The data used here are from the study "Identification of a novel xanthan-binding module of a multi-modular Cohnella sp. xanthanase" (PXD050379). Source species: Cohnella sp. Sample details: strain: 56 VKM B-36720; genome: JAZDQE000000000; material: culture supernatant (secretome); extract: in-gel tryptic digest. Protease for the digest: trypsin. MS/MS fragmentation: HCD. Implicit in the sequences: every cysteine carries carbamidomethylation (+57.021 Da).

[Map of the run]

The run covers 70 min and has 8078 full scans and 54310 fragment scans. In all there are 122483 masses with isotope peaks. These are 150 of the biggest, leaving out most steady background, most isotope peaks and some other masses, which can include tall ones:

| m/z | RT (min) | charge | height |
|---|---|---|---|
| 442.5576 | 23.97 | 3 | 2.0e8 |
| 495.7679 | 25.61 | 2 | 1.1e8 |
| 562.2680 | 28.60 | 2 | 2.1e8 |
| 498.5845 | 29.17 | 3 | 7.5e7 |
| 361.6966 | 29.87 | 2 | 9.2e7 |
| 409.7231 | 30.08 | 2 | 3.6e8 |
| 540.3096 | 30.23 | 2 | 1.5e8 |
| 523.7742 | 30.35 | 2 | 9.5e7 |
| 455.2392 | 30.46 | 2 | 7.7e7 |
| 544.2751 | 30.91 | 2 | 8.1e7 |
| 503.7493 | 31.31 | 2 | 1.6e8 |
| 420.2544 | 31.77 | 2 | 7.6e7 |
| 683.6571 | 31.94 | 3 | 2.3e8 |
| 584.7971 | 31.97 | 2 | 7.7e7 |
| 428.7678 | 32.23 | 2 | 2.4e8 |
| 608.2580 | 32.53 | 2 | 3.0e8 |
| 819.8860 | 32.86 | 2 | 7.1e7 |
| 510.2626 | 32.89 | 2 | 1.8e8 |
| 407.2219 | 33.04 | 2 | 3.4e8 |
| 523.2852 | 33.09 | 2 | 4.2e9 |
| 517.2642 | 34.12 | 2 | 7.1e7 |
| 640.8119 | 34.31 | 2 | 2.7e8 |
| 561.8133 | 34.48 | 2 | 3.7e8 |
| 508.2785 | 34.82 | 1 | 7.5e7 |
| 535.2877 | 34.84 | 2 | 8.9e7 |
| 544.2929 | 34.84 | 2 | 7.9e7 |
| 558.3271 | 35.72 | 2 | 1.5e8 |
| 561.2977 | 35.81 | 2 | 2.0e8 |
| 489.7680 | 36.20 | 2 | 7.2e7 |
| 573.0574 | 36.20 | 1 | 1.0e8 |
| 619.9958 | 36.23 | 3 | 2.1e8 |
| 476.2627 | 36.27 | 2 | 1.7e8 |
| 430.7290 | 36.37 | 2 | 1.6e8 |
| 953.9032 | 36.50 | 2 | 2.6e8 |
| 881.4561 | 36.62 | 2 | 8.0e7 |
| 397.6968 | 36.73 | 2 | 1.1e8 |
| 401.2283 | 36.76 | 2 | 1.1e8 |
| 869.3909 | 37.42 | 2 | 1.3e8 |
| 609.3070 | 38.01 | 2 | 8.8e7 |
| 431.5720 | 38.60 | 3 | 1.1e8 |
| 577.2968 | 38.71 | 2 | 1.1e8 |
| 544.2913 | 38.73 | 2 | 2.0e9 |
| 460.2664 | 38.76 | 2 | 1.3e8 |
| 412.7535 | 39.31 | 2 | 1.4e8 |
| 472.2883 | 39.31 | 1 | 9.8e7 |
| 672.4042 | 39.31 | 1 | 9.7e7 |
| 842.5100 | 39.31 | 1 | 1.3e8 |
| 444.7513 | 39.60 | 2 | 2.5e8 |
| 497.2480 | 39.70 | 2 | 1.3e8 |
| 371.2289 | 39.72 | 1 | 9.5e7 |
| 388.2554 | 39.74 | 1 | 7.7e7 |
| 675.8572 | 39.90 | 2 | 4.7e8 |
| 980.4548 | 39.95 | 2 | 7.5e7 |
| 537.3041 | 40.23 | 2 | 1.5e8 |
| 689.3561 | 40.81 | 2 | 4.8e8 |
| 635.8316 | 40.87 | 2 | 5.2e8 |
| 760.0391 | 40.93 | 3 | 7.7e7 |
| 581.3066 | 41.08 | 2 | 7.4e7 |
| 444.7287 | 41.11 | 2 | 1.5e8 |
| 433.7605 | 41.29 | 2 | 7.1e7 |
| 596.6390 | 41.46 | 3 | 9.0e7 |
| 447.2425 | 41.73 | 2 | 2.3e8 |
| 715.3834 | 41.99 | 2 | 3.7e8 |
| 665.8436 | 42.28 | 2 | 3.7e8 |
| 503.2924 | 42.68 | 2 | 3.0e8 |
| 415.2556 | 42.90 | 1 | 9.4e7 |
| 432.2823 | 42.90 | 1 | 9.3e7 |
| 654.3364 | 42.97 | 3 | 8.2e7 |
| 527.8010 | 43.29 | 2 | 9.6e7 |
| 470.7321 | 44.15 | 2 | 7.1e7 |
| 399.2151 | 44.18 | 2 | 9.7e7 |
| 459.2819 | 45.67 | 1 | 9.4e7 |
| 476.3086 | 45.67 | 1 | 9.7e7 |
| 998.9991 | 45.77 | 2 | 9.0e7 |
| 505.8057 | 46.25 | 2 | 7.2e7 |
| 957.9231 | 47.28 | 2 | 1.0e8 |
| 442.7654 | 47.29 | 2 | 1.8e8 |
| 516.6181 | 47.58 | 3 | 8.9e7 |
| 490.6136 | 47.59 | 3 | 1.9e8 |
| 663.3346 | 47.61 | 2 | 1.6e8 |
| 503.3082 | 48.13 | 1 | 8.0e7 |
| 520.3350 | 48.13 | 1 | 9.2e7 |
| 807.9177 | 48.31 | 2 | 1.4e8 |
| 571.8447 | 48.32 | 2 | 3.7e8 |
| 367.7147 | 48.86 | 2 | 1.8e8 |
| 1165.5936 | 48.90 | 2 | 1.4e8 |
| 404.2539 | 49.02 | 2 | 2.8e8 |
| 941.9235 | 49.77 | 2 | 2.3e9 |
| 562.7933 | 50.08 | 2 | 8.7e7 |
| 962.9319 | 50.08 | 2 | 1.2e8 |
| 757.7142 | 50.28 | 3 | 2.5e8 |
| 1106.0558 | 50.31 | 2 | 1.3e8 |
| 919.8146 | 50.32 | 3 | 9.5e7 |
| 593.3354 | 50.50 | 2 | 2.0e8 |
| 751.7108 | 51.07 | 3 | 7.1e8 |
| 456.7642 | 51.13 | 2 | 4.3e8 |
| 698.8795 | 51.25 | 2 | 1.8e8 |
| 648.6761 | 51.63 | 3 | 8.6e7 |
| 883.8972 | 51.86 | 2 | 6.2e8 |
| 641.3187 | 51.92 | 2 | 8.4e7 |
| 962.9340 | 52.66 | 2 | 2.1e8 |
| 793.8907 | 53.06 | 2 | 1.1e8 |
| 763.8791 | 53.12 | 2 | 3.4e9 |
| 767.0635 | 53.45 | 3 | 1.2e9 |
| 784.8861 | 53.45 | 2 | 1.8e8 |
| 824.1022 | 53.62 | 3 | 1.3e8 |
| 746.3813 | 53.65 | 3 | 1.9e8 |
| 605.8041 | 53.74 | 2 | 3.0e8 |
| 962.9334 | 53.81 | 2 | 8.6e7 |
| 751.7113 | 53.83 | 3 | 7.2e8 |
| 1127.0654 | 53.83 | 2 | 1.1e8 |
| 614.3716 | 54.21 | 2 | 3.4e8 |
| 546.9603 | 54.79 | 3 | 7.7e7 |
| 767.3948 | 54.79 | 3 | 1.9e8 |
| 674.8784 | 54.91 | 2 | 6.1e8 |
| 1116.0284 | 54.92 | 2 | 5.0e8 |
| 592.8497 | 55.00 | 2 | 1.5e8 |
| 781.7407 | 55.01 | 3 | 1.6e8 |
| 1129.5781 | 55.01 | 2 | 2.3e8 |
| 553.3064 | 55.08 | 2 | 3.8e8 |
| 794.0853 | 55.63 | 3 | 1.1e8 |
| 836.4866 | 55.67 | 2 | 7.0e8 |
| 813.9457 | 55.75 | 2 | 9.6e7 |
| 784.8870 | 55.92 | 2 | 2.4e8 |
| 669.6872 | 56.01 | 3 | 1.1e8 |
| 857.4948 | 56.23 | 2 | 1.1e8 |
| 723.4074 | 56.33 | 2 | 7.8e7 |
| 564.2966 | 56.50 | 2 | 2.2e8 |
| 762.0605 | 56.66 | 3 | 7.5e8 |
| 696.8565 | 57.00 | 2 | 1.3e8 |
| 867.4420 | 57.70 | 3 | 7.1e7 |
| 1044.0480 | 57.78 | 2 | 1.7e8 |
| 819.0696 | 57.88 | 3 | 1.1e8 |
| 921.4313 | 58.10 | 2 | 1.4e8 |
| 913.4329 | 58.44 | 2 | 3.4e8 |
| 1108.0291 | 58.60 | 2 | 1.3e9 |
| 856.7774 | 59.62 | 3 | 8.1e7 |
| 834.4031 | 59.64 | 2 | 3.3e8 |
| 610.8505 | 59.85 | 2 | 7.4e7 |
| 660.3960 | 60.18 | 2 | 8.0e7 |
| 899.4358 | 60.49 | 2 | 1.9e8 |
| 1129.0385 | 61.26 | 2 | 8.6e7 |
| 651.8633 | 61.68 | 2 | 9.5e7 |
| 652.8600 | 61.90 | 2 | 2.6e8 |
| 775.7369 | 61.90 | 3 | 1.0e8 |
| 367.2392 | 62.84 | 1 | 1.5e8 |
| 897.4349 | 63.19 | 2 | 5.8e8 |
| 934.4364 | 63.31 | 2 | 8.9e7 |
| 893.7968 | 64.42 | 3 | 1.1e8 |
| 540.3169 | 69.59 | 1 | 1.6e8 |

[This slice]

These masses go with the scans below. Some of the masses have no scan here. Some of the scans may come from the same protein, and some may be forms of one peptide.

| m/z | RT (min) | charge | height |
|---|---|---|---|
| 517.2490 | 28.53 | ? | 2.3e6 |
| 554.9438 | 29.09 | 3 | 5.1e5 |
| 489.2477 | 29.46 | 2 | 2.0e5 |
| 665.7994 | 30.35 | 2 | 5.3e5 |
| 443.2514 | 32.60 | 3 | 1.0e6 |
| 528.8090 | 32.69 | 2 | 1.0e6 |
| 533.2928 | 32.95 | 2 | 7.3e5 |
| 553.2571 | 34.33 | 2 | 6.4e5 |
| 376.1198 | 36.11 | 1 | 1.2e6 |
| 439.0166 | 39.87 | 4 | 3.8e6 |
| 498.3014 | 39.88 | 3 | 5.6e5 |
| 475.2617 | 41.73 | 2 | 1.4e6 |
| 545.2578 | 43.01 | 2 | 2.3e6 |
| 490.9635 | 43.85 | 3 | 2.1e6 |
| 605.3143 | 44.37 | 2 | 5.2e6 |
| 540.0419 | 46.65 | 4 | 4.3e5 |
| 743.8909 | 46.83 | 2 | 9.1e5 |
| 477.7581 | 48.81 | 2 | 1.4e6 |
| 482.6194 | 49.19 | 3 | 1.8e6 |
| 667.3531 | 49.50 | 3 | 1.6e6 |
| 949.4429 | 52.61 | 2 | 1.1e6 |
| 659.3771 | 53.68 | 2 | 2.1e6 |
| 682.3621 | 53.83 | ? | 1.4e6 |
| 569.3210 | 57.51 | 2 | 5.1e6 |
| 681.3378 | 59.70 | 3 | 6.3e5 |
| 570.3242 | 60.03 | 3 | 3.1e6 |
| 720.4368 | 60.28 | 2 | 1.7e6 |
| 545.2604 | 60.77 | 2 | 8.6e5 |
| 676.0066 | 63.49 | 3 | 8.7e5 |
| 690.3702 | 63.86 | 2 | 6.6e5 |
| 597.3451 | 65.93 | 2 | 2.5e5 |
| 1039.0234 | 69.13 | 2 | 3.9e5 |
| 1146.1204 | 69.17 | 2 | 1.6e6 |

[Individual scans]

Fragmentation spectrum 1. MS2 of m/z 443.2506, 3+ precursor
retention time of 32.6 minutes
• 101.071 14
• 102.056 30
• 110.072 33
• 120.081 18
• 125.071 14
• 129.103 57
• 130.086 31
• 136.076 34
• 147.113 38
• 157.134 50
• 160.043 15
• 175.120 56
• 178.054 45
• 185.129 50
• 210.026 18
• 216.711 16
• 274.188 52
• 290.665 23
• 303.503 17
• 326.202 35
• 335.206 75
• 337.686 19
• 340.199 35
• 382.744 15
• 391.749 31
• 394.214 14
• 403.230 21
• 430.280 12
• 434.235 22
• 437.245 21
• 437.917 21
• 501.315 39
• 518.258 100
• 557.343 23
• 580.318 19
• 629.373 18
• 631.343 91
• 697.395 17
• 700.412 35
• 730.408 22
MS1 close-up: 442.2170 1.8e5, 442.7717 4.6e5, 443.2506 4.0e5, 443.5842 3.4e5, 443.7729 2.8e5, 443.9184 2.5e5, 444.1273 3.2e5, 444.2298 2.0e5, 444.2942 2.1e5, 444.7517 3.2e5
Peptide call: DRKPTVIDEVR
P(correct): 0.65
Also possible: DRKPTVLDEVR [0.30]
These differ only by I and L, which have the same mass.
Source protein: Phosphoenolpyruvate carboxylase (ppc, A0ABT6TCB8, Cohnella hashimotonis)
Fragment annotation, taking the likeliest candidate:
518.26: y4
631.34: y5
175.12: y1
274.19: y2
340.20: b6-18(2+)
102.06: imm. E
290.67: b5-18(2+)
730.41: y6
403.23: y3
437.25: p-18(3+)
580.32: b5-18
697.40: b6

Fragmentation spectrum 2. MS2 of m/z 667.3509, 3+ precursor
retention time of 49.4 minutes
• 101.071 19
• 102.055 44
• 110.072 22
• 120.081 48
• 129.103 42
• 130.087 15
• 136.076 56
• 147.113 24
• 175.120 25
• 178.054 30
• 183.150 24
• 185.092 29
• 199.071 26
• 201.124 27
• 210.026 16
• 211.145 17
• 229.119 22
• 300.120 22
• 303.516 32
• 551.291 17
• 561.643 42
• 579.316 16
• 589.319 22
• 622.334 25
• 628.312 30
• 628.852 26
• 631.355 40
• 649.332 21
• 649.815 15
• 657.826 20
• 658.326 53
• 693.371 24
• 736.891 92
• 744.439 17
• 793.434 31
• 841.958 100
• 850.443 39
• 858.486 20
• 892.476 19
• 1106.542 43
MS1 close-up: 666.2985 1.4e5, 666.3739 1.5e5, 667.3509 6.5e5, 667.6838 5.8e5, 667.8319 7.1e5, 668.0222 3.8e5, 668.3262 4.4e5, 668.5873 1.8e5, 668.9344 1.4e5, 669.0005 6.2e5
Peptide call: ESTPLSEVGELNIGSRPSK
P(correct): 0.99
Also possible: none
Source protein: Phosphoenolpyruvate carboxylase (ppc, A0ABT6TCB8, Cohnella hashimotonis)
Fragment annotation:
841.96: y16(2+)
736.89: y14(2+)
102.06: a1
129.10: y1-18
561.64: y16(3+)
631.36: y6
793.43: y15(2+)
185.09: int(PS)
201.12: int(LS)
628.85: y12(2+)
199.07: b2-18
147.11: y1
693.37: y13(2+)
183.15: int(PL-28)
229.12: int(EV)
300.12: b3-18
858.49: y8
892.48: y17(2+)
211.15: int(PL)
744.44: y7
579.32: y11(2+)
130.09: y1-17

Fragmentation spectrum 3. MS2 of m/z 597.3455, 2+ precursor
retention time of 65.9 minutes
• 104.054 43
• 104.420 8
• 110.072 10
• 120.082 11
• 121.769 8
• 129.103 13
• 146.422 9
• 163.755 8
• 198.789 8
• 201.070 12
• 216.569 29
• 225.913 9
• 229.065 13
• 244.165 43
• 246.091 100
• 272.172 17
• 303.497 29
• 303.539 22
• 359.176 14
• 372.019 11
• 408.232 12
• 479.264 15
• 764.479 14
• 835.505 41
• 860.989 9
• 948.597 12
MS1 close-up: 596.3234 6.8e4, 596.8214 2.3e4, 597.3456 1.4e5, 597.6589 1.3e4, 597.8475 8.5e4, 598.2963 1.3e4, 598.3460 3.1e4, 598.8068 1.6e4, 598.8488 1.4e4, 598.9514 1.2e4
Peptide call: MNIAFFLLPK
P(correct): 0.90
Also possible: none
Source protein: CBS domain-containing protein (KB449_31435, A0ABT6TRK9, Cohnella hashimotonis)
Fragment annotation:
246.09: b2
104.05: imm. M
244.17: y2
835.51: y7
479.26: int(IAFF)
764.48: y6
359.18: b3
229.07: b2-17
129.10: y1-18
408.23: int(FFL)
948.60: y8
120.08: imm. F

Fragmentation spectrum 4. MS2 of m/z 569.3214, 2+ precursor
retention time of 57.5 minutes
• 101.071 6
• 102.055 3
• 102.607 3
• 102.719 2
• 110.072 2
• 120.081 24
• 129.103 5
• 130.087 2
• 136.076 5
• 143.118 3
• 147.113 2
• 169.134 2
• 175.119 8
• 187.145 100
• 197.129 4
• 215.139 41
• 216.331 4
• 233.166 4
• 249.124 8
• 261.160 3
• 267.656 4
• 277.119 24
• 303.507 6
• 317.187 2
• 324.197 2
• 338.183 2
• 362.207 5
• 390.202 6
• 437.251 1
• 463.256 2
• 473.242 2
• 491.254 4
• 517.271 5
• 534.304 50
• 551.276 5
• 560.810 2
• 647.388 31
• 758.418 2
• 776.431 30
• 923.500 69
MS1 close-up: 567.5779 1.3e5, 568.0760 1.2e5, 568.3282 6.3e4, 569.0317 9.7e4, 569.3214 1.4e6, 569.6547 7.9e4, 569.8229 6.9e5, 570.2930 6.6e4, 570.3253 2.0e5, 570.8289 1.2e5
Peptide call: none found

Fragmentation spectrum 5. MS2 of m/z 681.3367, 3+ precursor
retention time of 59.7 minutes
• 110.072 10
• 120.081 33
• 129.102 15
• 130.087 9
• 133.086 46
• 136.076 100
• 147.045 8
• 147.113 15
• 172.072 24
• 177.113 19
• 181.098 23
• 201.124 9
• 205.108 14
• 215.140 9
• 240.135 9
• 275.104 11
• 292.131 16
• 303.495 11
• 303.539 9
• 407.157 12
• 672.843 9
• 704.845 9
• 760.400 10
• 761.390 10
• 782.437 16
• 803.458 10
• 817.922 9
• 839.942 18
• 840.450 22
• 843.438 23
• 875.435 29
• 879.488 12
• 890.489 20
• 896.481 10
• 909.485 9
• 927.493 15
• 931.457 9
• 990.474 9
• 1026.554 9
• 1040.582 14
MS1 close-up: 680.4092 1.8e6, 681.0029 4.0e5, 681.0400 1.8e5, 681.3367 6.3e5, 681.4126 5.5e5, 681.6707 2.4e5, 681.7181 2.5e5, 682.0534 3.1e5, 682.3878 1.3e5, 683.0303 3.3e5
Peptide call: YQDLIFRDPGFM(ox)TFFK with an M+1 precursor
P(correct): 0.65
Also possible: YQDLIFRDP(ox)GFMTFFK with an M+1 precursor [0.20]
Too few site-determining ions to place the modification firmly.
Source protein: Phosphoenolpyruvate carboxylase (ppc, A0ABT6TCB8, Cohnella hashimotonis)
Fragment annotation, taking the likeliest candidate:
136.08: imm. Y
120.08: imm. F
875.44: y14(2+)
843.44: y14-64(2+)
292.13: b2
129.10: y1-18
147.11: y1
407.16: b3
275.10: b2-17
761.39: y12(2+)
130.09: y1-17
990.47: y8
672.84: y11-64(2+)
704.85: y11(2+)
817.92: y13(2+)

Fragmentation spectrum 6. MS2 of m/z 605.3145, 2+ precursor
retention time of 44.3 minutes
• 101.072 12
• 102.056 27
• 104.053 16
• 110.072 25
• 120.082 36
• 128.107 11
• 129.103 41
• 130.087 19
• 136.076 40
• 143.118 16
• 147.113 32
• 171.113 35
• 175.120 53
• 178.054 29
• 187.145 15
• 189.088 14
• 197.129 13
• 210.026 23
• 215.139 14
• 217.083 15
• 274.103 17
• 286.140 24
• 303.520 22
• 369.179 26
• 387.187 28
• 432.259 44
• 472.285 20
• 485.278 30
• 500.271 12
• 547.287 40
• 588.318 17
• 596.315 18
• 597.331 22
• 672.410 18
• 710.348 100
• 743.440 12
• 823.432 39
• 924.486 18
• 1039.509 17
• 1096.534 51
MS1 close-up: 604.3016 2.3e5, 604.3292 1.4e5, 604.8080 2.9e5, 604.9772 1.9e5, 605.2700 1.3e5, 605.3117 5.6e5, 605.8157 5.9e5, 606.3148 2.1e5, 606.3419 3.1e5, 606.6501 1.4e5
Peptide call: IGDTLYDGSLR
P(correct): 0.99
Also possible: none
Source protein: ATP synthase subunit delta (atpH, A0ABT6TWB9, Cohnella hashimotonis)
Fragment annotation:
710.35: y6
175.12: y1
1096.53: y10
432.26: y4
547.29: y5
136.08: imm. Y
823.43: y7
171.11: b2
387.19: b4
369.18: b4-18
286.14: b3
924.49: y8
274.10: int(GDT)
1039.51: y9
143.12: a2
187.15: int(TL-28)
217.08: int(DT)
215.14: int(TL)
189.09: int(DT-28)
197.13: int(TL-18)
500.27: b5

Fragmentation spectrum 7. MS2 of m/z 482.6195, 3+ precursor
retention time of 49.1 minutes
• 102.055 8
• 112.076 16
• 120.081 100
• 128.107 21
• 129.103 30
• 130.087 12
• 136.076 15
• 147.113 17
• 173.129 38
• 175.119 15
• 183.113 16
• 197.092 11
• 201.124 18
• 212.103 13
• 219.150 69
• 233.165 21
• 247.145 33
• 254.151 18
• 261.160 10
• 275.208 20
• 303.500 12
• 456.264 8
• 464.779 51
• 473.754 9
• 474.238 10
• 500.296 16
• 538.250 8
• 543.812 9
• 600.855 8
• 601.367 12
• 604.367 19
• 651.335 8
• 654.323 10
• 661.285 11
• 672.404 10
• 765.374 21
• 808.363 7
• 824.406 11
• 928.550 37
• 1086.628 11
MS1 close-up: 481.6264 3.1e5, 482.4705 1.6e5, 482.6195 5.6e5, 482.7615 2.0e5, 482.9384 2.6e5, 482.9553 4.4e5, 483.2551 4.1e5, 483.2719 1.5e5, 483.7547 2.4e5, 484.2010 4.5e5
Peptide call: VFLSAPNITLDKK
P(correct): 0.99
Also possible: none
Source protein: ATP synthase subunit delta (atpH, A0ABT6TWB9, Cohnella hashimotonis)
Fragment annotation:
120.08: imm. F
219.15: a2
464.78: y8(2+)
173.13: int(LS-28)
928.55: y8
247.15: b2
129.10: y1-18
233.17: int(FL-28)
275.21: y2
604.37: y5
201.12: int(LS)
147.11: y1
183.11: int(LS-18)
500.30: y9(2+)
212.10: int(PN)
130.09: y1-17
1086.63: y10
261.16: int(FL)
543.81: y10(2+)
456.26: y8-17(2+)

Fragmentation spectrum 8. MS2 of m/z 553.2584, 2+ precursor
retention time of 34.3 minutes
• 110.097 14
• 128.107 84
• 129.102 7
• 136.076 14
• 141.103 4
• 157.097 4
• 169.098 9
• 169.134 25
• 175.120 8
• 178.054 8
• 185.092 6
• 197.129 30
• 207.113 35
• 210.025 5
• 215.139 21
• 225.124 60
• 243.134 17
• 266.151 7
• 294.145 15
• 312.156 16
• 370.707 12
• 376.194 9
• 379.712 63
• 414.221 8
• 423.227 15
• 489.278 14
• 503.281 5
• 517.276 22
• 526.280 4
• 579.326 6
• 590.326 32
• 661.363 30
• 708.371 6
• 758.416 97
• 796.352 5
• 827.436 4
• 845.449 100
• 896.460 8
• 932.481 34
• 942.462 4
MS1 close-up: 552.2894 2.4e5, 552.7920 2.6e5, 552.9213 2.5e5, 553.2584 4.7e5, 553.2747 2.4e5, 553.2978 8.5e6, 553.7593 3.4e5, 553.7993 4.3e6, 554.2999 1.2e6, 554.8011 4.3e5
Peptide call: YSM(ox)EGIAYR
P(correct): 0.90
Also possible: none
Source protein: Phosphoenolpyruvate carboxylase (ppc, A0ABT6TCB8, Cohnella hashimotonis)
Fragment annotation:
136.08: imm. Y
175.12: y1
708.37: y6
579.33: y5

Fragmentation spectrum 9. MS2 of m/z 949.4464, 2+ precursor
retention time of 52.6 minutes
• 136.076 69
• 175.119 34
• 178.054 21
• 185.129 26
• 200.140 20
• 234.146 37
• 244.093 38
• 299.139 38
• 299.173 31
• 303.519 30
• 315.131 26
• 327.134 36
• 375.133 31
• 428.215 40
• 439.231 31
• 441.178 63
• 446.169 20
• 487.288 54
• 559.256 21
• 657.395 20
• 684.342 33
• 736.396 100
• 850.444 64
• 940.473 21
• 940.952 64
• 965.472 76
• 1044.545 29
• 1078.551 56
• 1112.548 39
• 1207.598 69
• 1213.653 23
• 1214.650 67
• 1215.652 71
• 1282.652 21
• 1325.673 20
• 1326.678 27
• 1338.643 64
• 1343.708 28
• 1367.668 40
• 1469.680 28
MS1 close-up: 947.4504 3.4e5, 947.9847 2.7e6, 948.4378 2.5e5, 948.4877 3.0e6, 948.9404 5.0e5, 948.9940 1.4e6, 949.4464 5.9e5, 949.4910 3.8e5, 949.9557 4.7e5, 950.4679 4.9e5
Peptide call: IANEMMELDNPSLTYR with an M+1 precursor
P(correct): 0.99
Also possible: none
Source protein: Phosphoenolpyruvate carboxylase (ppc, A0ABT6TCB8, Cohnella hashimotonis)
Fragment annotation:
736.40: y6
965.47: y8
136.08: imm. Y
1207.60: y10
1338.64: y11
850.44: y7
1078.55: y9
428.22: b4
244.09: int(NE)
327.13: int(DNP)
175.12: y1
439.23: y3
299.17: b3
375.13: int(NEM)
1469.68: y12
185.13: b2
315.13: int(ANE)
559.26: b5
446.17: int(ANEM)

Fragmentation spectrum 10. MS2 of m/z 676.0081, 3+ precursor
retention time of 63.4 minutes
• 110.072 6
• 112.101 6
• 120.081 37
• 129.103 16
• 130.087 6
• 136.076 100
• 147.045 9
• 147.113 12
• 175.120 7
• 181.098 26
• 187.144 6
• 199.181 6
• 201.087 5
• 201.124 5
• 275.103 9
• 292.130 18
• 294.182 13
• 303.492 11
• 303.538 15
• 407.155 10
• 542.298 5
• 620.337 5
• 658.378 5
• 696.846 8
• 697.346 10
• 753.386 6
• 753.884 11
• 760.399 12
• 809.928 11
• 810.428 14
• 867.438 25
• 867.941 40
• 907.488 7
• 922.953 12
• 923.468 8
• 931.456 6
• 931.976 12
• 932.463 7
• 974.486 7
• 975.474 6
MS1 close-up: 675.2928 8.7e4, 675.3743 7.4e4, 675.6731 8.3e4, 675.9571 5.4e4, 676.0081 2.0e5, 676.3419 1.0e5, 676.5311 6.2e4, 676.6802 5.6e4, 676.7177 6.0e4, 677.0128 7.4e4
Peptide call: YQDLIFRDPGFMTFFK with an M+1 precursor
P(correct): 0.99
Also possible: none
Source protein: Phosphoenolpyruvate carboxylase (ppc, A0ABT6TCB8, Cohnella hashimotonis)
Fragment annotation:
136.08: imm. Y
867.94: y14(2+) isotope
120.08: imm. F
867.44: y14(2+)
292.13: b2
129.10: y1-18
810.43: y13(2+) isotope
294.18: y2
922.95: y15-17(2+)
147.11: y1
809.93: y13(2+)
753.88: y12(2+) isotope
697.35: y11(2+) isotope
407.16: b3
275.10: b2-17
696.85: y11(2+)
974.49: y8
753.39: y12(2+)
130.09: y1-17
542.30: y4

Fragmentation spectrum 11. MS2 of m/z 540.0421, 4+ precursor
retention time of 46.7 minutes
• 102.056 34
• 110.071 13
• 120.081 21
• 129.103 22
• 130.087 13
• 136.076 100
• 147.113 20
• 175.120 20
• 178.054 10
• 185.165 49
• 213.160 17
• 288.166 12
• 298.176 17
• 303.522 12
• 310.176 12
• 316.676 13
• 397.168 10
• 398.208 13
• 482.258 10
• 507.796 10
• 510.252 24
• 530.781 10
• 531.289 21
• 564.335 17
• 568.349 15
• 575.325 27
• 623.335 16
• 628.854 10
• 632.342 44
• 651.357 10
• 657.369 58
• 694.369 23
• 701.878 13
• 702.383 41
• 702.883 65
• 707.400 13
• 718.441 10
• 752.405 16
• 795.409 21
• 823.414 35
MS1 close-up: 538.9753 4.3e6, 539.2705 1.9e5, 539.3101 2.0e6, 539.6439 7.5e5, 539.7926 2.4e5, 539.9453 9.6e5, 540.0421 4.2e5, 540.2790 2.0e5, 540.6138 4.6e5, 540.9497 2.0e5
Peptide call: ESTPLSEVGELNIGSRPSKR with an M+1 precursor
P(correct): 0.90
Also possible: none
Source protein: Phosphoenolpyruvate carboxylase (ppc, A0ABT6TCB8, Cohnella hashimotonis)
Fragment annotation:
657.37: y12(2+)
102.06: a1
510.25: b5-18
175.12: y1
564.34: y10(2+)
298.18: int(PLS)
628.85: y11(2+)
507.80: y9(2+)
397.17: b4-18

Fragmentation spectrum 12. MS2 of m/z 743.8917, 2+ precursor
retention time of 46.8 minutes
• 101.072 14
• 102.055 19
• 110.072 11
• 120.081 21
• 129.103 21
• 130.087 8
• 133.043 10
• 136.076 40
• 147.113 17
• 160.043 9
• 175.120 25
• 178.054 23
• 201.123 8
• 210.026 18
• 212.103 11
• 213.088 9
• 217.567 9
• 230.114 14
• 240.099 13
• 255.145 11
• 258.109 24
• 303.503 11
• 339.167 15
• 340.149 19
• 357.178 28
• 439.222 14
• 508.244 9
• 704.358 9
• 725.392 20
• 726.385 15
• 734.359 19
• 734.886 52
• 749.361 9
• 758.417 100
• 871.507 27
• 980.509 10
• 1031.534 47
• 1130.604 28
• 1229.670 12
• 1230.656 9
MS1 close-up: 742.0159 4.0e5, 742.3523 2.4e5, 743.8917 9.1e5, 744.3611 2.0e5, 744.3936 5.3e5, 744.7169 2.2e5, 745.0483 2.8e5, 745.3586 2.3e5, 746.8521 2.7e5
Peptide call: QEVVCLPSNATLR
P(correct): 0.99
Also possible: none
Source protein: CBS domain-containing protein (KB449_31435, A0ABT6TRK9, Cohnella hashimotonis)
Fragment annotation:
758.42: y7
734.89: p-18(2+)
1031.53: y9
357.18: b3
1130.60: y10
871.51: y8
175.12: y1
258.11: b2
102.06: imm. E
340.15: b3-17
339.17: b3-18
101.07: a1
439.22: b4-17
230.11: a2
240.10: b2-18
1229.67: y11
133.04: imm. C(cam)

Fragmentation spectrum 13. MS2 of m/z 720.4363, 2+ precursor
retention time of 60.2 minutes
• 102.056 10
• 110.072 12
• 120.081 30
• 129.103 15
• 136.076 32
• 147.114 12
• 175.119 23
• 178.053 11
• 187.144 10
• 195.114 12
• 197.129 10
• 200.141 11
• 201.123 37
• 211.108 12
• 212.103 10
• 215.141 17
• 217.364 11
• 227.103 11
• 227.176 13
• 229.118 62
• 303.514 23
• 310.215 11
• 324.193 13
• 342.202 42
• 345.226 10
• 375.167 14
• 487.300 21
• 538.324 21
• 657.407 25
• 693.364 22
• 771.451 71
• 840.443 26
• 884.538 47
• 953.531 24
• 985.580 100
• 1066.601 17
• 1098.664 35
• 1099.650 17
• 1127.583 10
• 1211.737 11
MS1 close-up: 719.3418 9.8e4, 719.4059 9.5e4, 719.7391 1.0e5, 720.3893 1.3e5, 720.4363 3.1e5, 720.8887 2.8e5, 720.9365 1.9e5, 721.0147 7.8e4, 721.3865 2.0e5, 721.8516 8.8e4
Peptide call: EVLLTINGIAAGLR
P(correct): 0.99
Also possible: none
Source protein: Phosphoenolpyruvate carboxylase (ppc, A0ABT6TCB8, Cohnella hashimotonis)
Fragment annotation:
985.58: y10
771.45: y8
229.12: b2
884.54: y9
342.20: b3
201.12: a2
1098.66: y11
657.41: y7
175.12: y1
487.30: y5
538.32: b5-18
215.14: int(LT)
227.18: int(LL)
324.19: b3-18
211.11: b2-18
1211.74: y12
187.14: int(LT-28)
345.23: y3
102.06: a1
197.13: int(LT-18)

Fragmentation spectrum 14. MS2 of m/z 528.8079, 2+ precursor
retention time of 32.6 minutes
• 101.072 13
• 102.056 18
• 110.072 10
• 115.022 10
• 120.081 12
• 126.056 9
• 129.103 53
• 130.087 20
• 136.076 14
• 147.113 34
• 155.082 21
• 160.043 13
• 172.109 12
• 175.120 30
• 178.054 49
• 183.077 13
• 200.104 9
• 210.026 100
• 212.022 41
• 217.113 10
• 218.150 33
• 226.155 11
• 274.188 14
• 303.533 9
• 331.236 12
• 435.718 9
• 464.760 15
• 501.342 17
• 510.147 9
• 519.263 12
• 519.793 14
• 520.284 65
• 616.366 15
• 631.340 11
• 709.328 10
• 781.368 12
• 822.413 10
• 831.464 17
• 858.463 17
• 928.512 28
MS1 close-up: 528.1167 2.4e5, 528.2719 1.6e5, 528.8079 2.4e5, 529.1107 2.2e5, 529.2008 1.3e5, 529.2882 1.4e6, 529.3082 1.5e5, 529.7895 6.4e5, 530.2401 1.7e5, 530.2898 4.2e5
Peptide call: KPTVIDEVR
P(correct): 0.65
Also possible: KPTVLDEVR [0.30]
These differ only by I and L, which have the same mass.
Source protein: Phosphoenolpyruvate carboxylase (ppc, A0ABT6TCB8, Cohnella hashimotonis)
Fragment annotation, taking the likeliest candidate:
175.12: y1
928.51: y8
102.06: imm. E
831.46: y7
464.76: y8(2+)
274.19: y2
226.16: b2
631.34: y5

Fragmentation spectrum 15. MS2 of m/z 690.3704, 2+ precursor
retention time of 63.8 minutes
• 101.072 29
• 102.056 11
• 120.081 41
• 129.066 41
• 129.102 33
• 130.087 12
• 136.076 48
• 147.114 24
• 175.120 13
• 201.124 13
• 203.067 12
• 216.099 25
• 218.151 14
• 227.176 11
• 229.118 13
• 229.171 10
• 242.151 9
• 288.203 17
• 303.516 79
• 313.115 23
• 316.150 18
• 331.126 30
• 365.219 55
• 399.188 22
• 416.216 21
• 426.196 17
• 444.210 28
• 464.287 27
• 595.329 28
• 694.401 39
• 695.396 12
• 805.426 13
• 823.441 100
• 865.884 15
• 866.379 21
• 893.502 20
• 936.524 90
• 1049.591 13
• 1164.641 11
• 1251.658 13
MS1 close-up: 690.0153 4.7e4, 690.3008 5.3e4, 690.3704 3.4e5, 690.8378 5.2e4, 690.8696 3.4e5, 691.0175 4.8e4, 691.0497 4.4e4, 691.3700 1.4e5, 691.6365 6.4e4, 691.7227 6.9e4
Peptide call: GASDLLEVMVFAK
P(correct): 0.99
Also possible: none
Source protein: Phosphoenolpyruvate carboxylase (ppc, A0ABT6TCB8, Cohnella hashimotonis)
Fragment annotation:
823.44: y7
936.52: y8
365.22: y3
120.08: imm. F
129.07: b2
694.40: y6
129.10: y1-18
331.13: b4
101.07: a2
595.33: y5
444.21: b5
464.29: y4
216.10: b3
147.11: y1
313.12: b4-18
416.22: a5
316.15: int(SDL)
426.20: b5-18
218.15: y2
1251.66: y11
201.12: y2-17
805.43: y7-18
229.12: int(DL)
130.09: y1-17
203.07: int(SD)
1164.64: y10
102.06: imm. E
227.18: int(LL)

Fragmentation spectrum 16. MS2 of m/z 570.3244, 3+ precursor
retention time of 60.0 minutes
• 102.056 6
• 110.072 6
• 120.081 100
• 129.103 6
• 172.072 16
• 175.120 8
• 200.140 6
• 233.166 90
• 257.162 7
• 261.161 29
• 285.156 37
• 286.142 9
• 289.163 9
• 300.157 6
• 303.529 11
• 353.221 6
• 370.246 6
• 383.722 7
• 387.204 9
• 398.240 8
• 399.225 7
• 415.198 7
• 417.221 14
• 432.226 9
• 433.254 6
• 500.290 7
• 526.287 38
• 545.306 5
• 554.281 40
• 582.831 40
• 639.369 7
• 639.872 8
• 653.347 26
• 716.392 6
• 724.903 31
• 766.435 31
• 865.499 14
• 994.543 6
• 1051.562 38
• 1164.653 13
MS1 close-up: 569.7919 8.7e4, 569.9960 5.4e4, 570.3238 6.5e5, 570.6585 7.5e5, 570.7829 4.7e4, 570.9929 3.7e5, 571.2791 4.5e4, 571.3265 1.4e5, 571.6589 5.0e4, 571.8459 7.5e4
Peptide call: FLGNILGEVLVHQGGR
P(correct): 0.99
Also possible: none
Source protein: Phosphoenolpyruvate carboxylase (ppc, A0ABT6TCB8, Cohnella hashimotonis)
Fragment annotation:
120.08: imm. F
233.17: a2
554.28: y5
582.83: y11(2+)
1051.56: y10
526.29: y10(2+)
285.16: int(LGN)
724.90: y14(2+)
766.44: y7
261.16: b2
653.35: y6
172.07: int(GN)
417.22: y4
865.50: y8
1164.65: y11
432.23: b4
286.14: int(GEV)
289.16: y3
639.87: y12(2+) isotope
398.24: int(LGNI)
175.12: y1
383.72: y7(2+)
639.37: y12(2+)
415.20: b4-17
399.23: int(LGEV)
300.16: int(LGE)
994.54: y9
433.25: y8(2+)
110.07: imm. H
716.39: y14-17(2+)
102.06: imm. E
545.31: b5

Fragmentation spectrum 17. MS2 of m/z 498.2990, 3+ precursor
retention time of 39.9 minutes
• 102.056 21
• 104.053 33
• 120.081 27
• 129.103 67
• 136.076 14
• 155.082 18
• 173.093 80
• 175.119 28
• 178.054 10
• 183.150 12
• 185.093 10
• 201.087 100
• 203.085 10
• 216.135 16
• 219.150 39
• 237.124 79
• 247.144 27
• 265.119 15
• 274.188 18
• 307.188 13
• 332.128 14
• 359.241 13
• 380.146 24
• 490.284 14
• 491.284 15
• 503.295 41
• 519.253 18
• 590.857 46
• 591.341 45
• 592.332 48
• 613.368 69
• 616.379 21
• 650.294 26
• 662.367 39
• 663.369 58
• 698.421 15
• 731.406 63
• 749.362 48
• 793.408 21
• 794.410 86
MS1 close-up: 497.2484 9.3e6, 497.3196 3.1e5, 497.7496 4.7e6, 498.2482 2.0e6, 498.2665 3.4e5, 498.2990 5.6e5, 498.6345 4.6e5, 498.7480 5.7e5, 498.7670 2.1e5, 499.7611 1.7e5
Peptide call: PSKPITQKPLEVR
P(correct): 0.85
Also possible: none
Source protein: Large ribosomal subunit protein uL16 (rplP, A0ABT6T994, Cohnella hashimotonis)
Fragment annotation:
613.37: y5
590.86: y10(2+)
175.12: y1
102.06: imm. E
274.19: y2
698.42: y12(2+)
307.19: y5(2+)
185.09: b2

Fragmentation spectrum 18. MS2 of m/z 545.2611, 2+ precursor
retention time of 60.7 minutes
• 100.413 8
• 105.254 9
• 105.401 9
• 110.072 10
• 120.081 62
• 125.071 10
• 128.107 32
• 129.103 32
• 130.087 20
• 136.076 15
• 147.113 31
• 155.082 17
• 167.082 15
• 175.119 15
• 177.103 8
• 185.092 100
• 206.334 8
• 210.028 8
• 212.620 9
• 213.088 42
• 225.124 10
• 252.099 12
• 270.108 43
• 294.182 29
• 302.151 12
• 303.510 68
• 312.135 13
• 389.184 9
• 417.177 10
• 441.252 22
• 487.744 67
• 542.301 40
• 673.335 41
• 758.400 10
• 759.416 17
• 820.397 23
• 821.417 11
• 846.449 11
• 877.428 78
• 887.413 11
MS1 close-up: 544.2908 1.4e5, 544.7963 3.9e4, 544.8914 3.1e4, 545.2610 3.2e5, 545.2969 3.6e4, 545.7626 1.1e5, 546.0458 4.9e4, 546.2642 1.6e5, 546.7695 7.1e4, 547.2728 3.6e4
Peptide call: DPGFMTFFK
P(correct): 0.99
Also possible: none
Source protein: Phosphoenolpyruvate carboxylase (ppc, A0ABT6TCB8, Cohnella hashimotonis)
Fragment annotation:
185.09: a2
877.43: y7
487.74: y8(2+)
120.08: imm. F
270.11: b3
213.09: b2
673.34: y5
542.30: y4
129.10: y1-18
147.11: y1
294.18: y2
820.40: y6
441.25: y3
130.09: y1-17
155.08: int(PG)
252.10: b3-18
302.15: int(PGF)
417.18: b4
389.18: a4

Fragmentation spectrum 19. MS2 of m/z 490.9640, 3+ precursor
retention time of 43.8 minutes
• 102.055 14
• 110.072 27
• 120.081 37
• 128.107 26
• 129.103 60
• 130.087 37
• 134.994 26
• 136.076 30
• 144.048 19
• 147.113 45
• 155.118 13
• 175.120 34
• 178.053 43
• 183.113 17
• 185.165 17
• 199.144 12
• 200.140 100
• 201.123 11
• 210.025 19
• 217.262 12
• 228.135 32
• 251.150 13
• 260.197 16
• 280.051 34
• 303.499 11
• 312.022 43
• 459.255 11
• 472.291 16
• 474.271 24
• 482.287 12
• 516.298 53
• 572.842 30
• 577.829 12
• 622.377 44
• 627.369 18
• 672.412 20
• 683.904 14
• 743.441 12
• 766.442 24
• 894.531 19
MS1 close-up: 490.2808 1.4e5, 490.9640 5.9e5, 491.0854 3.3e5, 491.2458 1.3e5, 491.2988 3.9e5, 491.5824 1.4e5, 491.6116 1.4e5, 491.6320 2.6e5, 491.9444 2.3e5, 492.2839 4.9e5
Peptide call: NLVIHKYETLLK
P(correct): 0.99
Also possible: none
Source protein: Phosphoenolpyruvate carboxylase (ppc, A0ABT6TCB8, Cohnella hashimotonis)
Fragment annotation:
200.14: a2
129.10: y1-18
516.30: y8(2+)
147.11: y1
622.38: y10(2+)
130.09: y1-17
228.14: b2
572.84: y9(2+)
136.08: imm. Y
110.07: imm. H
766.44: y6
894.53: y7
260.20: y2
102.06: imm. E
251.15: int(IH)

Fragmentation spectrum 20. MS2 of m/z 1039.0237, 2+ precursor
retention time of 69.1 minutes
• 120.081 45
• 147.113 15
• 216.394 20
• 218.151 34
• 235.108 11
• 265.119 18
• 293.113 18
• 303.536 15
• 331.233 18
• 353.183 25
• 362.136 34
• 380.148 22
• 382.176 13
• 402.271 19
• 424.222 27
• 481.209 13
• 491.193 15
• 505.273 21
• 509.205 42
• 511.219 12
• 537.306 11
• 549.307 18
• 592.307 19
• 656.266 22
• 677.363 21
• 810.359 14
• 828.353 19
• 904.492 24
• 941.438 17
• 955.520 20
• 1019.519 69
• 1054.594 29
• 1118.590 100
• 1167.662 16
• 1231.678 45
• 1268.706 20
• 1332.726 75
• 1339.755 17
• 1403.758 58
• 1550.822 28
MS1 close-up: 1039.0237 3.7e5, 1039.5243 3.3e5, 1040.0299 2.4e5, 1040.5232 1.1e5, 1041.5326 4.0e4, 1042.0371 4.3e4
Peptide call: not identified

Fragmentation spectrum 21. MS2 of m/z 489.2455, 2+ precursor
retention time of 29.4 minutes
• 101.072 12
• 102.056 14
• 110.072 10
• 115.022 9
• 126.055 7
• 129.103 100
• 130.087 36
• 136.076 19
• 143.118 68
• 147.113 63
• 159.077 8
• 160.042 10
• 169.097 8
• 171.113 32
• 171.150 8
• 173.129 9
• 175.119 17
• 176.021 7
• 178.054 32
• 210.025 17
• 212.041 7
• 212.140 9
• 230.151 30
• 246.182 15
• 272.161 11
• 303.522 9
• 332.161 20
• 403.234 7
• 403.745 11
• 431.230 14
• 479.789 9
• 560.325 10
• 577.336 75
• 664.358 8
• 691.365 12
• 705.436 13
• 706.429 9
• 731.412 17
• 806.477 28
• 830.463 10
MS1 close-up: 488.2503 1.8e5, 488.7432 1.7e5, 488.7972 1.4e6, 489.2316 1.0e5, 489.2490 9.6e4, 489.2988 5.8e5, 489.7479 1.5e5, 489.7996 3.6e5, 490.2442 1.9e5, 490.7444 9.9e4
Peptide call: GTQMQLSGR
P(correct): 0.90
Also possible: none
Source protein: Flagellar motor switch protein FliG (fliG, A0ABT6TIW1, Cohnella hashimotonis)
Fragment annotation:
175.12: y1
691.37: y6
101.07: imm. Q
560.33: y5
159.08: b2

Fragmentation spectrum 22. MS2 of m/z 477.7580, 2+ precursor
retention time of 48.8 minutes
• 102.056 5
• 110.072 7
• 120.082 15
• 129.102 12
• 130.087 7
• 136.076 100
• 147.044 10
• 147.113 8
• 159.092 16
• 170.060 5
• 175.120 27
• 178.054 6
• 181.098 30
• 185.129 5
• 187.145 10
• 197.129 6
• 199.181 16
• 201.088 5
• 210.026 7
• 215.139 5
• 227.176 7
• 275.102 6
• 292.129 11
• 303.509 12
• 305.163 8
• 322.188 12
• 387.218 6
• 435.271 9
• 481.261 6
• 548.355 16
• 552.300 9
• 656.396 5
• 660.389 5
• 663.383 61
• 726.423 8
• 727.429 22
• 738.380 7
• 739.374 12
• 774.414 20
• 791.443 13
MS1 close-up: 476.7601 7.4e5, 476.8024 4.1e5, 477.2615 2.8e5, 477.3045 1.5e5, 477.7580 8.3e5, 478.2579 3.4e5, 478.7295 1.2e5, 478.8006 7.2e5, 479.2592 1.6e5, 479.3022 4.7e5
Peptide call: YQDLIFR
P(correct): 0.99
Also possible: none
Source protein: Phosphoenolpyruvate carboxylase (ppc, A0ABT6TCB8, Cohnella hashimotonis)
Fragment annotation:
136.08: imm. Y
663.38: y5
175.12: y1
774.41: y6-17
548.36: y4
199.18: int(LI-28)
120.08: imm. F
791.44: y6
322.19: y2
292.13: b2
435.27: y3
305.16: y2-17
227.18: int(LI)
275.10: b2-17
387.22: y6-18(2+)

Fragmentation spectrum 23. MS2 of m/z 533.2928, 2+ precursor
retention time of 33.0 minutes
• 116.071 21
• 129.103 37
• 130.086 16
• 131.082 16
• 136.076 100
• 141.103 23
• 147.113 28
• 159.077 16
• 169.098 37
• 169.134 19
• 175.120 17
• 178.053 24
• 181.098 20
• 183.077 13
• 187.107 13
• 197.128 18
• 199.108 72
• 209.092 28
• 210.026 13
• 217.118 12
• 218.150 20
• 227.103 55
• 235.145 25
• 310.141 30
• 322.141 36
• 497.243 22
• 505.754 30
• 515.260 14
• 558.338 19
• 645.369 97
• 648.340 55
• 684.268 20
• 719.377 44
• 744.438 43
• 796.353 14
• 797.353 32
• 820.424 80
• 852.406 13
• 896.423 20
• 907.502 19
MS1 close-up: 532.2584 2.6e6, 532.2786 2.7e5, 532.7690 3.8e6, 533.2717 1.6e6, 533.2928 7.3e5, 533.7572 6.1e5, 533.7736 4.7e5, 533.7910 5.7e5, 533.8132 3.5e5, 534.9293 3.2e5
Peptide call: no peptide assigned

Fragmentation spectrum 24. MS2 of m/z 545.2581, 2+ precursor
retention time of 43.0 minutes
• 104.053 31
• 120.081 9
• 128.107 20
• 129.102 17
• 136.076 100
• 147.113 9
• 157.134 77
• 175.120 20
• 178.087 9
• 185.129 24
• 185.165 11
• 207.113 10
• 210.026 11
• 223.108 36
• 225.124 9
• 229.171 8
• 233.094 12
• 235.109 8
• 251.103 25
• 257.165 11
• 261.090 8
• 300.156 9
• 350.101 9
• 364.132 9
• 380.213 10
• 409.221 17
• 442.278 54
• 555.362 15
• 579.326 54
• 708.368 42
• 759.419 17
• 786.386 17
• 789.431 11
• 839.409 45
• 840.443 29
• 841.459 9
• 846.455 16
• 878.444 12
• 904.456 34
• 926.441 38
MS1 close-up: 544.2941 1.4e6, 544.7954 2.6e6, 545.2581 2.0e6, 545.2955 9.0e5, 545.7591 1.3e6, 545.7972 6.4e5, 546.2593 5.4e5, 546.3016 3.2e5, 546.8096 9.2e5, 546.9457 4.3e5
Relative to scan 8, this peptide measures about 16.00 Da lighter. Shared peaks include that scan's y1, y5 and y6.
Peptide call: YSMEGIAYR
P(correct): 0.99
Also possible: none
Source protein: Phosphoenolpyruvate carboxylase (ppc, A0ABT6TCB8, Cohnella hashimotonis)
Fragment annotation:
136.08: imm. Y
157.13: int(IA-28)
579.33: y5
839.41: y7
708.37: y6
926.44: y8
223.11: a2
104.05: imm. M
251.10: b2
185.13: int(IA)
175.12: y1
409.22: y3
233.09: b2-18
207.11: int(AY-28)
364.13: b3-18
300.16: int(EGI)
235.11: int(AY)
261.09: int(ME)

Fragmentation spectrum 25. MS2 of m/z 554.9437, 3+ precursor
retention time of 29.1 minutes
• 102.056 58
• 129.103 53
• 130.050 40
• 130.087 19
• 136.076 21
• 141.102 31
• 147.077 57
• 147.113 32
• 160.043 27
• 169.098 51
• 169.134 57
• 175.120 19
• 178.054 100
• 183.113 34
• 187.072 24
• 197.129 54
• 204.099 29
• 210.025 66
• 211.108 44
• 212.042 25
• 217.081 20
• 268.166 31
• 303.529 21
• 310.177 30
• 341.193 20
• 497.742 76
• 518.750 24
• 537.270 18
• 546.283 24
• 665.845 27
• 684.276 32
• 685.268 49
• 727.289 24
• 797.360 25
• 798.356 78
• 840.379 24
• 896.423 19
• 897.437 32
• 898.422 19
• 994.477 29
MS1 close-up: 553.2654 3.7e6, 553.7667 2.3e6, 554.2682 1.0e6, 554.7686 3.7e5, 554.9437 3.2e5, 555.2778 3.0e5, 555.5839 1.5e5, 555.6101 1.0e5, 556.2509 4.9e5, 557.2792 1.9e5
Peptide call: FVKREELGGEANEGQ
P(correct): 0.60
Also possible: none
Source protein: Large ribosomal subunit protein uL16 (rplP, A0ABT6T994, Cohnella hashimotonis), if the peptide is right
Fragment annotation:
102.06: imm. E
147.08: y1
130.05: y1-17
204.10: y2
665.85: b12(2+)
187.07: y2-17

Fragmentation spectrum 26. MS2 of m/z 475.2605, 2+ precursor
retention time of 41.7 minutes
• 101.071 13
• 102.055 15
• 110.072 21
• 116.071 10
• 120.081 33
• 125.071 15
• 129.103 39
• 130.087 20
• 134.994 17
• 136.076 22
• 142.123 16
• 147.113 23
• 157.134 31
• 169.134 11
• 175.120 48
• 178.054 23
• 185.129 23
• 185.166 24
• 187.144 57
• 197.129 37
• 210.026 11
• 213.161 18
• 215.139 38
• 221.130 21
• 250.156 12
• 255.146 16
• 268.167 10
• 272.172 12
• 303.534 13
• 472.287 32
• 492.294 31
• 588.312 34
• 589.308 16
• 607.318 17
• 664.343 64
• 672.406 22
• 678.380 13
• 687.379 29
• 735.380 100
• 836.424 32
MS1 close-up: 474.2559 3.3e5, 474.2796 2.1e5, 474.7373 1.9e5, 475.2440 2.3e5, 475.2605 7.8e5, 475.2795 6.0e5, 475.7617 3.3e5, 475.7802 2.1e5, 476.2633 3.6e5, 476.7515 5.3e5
Peptide call: no peptide assigned

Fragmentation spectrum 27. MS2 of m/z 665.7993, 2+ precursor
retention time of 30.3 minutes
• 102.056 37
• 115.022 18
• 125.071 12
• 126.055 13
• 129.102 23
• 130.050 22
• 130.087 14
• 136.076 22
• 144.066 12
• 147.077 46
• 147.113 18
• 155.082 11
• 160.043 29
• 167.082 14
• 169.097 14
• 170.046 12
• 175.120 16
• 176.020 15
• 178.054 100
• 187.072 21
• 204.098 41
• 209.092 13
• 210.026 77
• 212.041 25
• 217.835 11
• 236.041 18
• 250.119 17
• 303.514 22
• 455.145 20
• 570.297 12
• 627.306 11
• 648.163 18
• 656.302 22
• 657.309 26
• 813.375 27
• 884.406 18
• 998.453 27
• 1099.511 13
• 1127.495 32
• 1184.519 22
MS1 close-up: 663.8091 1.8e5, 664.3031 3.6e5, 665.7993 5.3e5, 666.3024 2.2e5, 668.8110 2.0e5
Peptide call: (ac)-REELGGEANEGQ
P(correct): 0.65
Also possible: none
Source protein: Large ribosomal subunit protein uL16 (rplP, A0ABT6T994, Cohnella hashimotonis), if the peptide is right
Fragment annotation:
147.08: y1
204.10: y2
102.06: imm. E
1127.50: b10
813.38: b7
998.45: b9
1184.52: b11
130.05: y1-17
187.07: y2-17
884.41: b8
570.30: b4
627.31: b5

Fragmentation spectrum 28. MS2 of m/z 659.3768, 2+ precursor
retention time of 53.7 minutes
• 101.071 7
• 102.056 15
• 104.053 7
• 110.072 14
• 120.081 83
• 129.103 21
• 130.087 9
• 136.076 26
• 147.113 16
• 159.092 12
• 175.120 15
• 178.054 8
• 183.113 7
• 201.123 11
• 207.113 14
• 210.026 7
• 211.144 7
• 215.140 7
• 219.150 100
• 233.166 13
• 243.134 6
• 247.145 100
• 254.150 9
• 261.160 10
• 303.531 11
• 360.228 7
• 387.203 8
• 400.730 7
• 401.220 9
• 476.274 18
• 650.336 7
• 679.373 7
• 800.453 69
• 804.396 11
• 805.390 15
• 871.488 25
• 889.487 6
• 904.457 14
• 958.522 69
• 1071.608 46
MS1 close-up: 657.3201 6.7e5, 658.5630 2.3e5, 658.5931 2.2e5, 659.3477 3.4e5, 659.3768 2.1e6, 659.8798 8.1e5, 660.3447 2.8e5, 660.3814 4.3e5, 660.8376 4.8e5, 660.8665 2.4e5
Against scan 7, this peptide measures about 128.10 Da lighter. Shared peaks include scan 7's b2 and y1. Moved by the same mass, divided by the ion's charge: that scan's y5 to 476.27 (y4 here), y8 to 800.45 (y7 here), y8(2+) to 400.73 (y7(2+) here), y10 to 958.52 (y9 here).
Peptide call: VFLSAPNITLDK
P(correct): 0.99
Also possible: none
Source protein: ATP synthase subunit delta (atpH, A0ABT6TWB9, Cohnella hashimotonis)
Fragment annotation:
247.15: b2
219.15: a2
120.08: imm. F
800.45: y7
958.52: y9
1071.61: y10
871.49: y8
129.10: y1-18
476.27: y4
147.11: y1
233.17: int(FL-28)
201.12: int(LS)
261.16: int(FL)
130.09: y1-17
360.23: b3
400.73: y7(2+)
183.11: int(LS-18)
215.14: int(IT)

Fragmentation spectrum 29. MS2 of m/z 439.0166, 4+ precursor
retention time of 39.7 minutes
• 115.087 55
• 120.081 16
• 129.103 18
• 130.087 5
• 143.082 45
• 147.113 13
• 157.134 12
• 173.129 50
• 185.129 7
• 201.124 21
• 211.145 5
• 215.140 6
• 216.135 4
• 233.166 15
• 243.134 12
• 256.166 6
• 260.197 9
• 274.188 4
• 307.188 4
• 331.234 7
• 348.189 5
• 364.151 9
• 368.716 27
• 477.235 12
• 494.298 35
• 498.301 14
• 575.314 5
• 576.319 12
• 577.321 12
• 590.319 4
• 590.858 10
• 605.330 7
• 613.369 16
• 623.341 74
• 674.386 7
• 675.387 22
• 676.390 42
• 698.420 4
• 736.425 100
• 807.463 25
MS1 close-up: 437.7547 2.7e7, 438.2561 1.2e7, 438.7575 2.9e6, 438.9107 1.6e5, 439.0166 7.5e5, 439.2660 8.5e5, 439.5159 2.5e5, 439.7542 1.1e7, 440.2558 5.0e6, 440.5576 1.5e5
Against scan 17, this peptide measures about 260.16 Da heavier. The two peak together, so the shorter may have broken off the longer in the ion source. Recurring here: scan 17's y2, y5, y5(2+), y10(2+) and y12(2+).
Peptide call: IFPSKPITQKPLEVR
P(correct): 0.90
Also possible: none
Source protein: Large ribosomal subunit protein uL16 (rplP, A0ABT6T994, Cohnella hashimotonis)
Fragment annotation:
120.08: imm. F
613.37: y5
233.17: a2
498.30: y13(3+)
590.86: y10(2+)
307.19: y5(2+)
698.42: y12(2+)
274.19: y2
Looks chimeric with: AAIEYAIK, charge 2, m/z 439.75; its peaks: b2 143.08, y1 147.11, b3 256.17, y2 260.20, y3 331.23, y4 494.30, y5 623.34, y6 736.43, y7 807.46

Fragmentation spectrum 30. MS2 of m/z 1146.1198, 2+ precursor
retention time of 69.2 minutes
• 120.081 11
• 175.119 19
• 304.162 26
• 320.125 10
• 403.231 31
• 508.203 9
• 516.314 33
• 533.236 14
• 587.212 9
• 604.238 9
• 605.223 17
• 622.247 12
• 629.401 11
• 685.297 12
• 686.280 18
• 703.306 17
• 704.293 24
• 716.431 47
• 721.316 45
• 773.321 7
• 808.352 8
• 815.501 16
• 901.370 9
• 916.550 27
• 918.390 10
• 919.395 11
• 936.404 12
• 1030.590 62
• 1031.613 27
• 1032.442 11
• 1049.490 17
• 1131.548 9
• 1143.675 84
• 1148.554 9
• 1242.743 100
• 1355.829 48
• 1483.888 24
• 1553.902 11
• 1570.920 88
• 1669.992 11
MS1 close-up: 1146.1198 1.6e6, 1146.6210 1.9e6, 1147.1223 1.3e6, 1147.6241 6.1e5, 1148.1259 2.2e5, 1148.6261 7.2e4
Peptide call: STFGDNVSQIVLNTVSLLVER
P(correct): 0.99
Also possible: none
Source protein: ATP synthase subunit delta (atpH, A0ABT6TWB9, Cohnella hashimotonis)
Fragment annotation:
1242.74: y11
1570.92: y14
1143.68: y10
1030.59: y9
1355.83: y12
716.43: y6
721.32: b7
516.31: y4
403.23: y3
916.55: y8
304.16: y2
704.29: b7-17
1483.89: y13
175.12: y1
605.22: b6-17
703.31: b7-18
1049.49: b10
815.50: y7
936.40: b9
622.25: b6
120.08: imm. F
1553.90: y14-17
919.40: b9-18 isotope
629.40: y5
1669.99: y15
918.39: b9-18
320.13: int(FGD)
508.20: b5
1148.55: b11
604.24: b6-18
808.35: b8

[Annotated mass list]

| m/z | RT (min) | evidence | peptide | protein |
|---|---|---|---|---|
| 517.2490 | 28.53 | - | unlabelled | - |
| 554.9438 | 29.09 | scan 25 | FVKREELGGEANEGQ (uncertain) | rplP, if the peptide is right |
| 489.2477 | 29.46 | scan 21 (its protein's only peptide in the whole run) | GTQMQLSGR | fliG (rests on one peptide) |
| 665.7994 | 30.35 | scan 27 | (ac)-REELGGEANEGQ (uncertain) | rplP, if the peptide is right |
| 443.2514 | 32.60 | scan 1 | DRKPTVIDEVR (I or L uncertain) | ppc |
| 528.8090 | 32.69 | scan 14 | KPTVIDEVR (I or L uncertain) | ppc |
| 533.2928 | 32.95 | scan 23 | unlabelled | - |
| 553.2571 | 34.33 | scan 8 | YSM(ox)EGIAYR | ppc |
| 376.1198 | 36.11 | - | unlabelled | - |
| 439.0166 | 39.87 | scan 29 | IFPSKPITQKPLEVR | rplP |
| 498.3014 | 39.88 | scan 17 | PSKPITQKPLEVR | rplP |
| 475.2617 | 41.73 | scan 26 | unlabelled | - |
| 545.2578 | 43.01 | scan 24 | YSMEGIAYR | ppc |
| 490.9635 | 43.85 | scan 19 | NLVIHKYETLLK | ppc |
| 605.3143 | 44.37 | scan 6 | IGDTLYDGSLR | atpH |
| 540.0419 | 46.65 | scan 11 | ESTPLSEVGELNIGSRPSKR with an M+1 precursor | ppc |
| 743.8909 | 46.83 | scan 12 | QEVVCLPSNATLR | CBS domain-containing protein (A0ABT6TRK9) |
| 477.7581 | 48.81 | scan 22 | YQDLIFR | ppc |
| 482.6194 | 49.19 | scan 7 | VFLSAPNITLDKK | atpH |
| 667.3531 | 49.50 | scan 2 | ESTPLSEVGELNIGSRPSK | ppc |
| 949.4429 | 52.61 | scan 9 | IANEMMELDNPSLTYR with an M+1 precursor | ppc |
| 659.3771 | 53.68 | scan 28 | VFLSAPNITLDK | atpH |
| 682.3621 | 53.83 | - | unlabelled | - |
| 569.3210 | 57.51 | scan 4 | unlabelled | - |
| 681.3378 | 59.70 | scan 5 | YQDLIFRDPGFM(ox)TFFK with an M+1 precursor (site uncertain) | ppc |
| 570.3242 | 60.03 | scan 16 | FLGNILGEVLVHQGGR | ppc |
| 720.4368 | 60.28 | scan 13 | EVLLTINGIAAGLR | ppc |
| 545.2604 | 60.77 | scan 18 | DPGFMTFFK | ppc |
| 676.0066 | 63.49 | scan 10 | YQDLIFRDPGFMTFFK with an M+1 precursor | ppc |
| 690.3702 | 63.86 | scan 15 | GASDLLEVMVFAK | ppc |
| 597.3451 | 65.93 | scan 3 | MNIAFFLLPK | CBS domain-containing protein (A0ABT6TRK9) |
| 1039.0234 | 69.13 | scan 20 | unlabelled | - |
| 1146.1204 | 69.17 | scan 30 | STFGDNVSQIVLNTVSLLVER | atpH |

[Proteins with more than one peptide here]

- Scans 1, 2, 5, 8, 9, 10, 11, 13, 14, 15, 16, 18, 19, 22 and 24: 13 peptides of Phosphoenolpyruvate carboxylase (ppc, A0ABT6TCB8, Cohnella hashimotonis). These scans cover residues 22-37, 168-183, 207-217, 287-298, 507-519, 661-669, 713-748 and 914-927 of its 930 residues.
- Scans 3 and 12: 2 peptides of CBS domain-containing protein (KB449_31435, A0ABT6TRK9, Cohnella hashimotonis). These scans cover residues 1-23 of its 146 residues.
- Scans 6, 7, 28 and 30: 4 peptides of ATP synthase subunit delta (atpH, A0ABT6TWB9, Cohnella hashimotonis). These scans cover residues 47-59, 65-85 and 157-167 of its 181 residues.
- Scans 17 and 29: 2 peptides of Large ribosomal subunit protein uL16 (rplP, A0ABT6T994, Cohnella hashimotonis). These scans cover residues 68-82 of its 145 residues. Scans 25 and 27 may belong here too.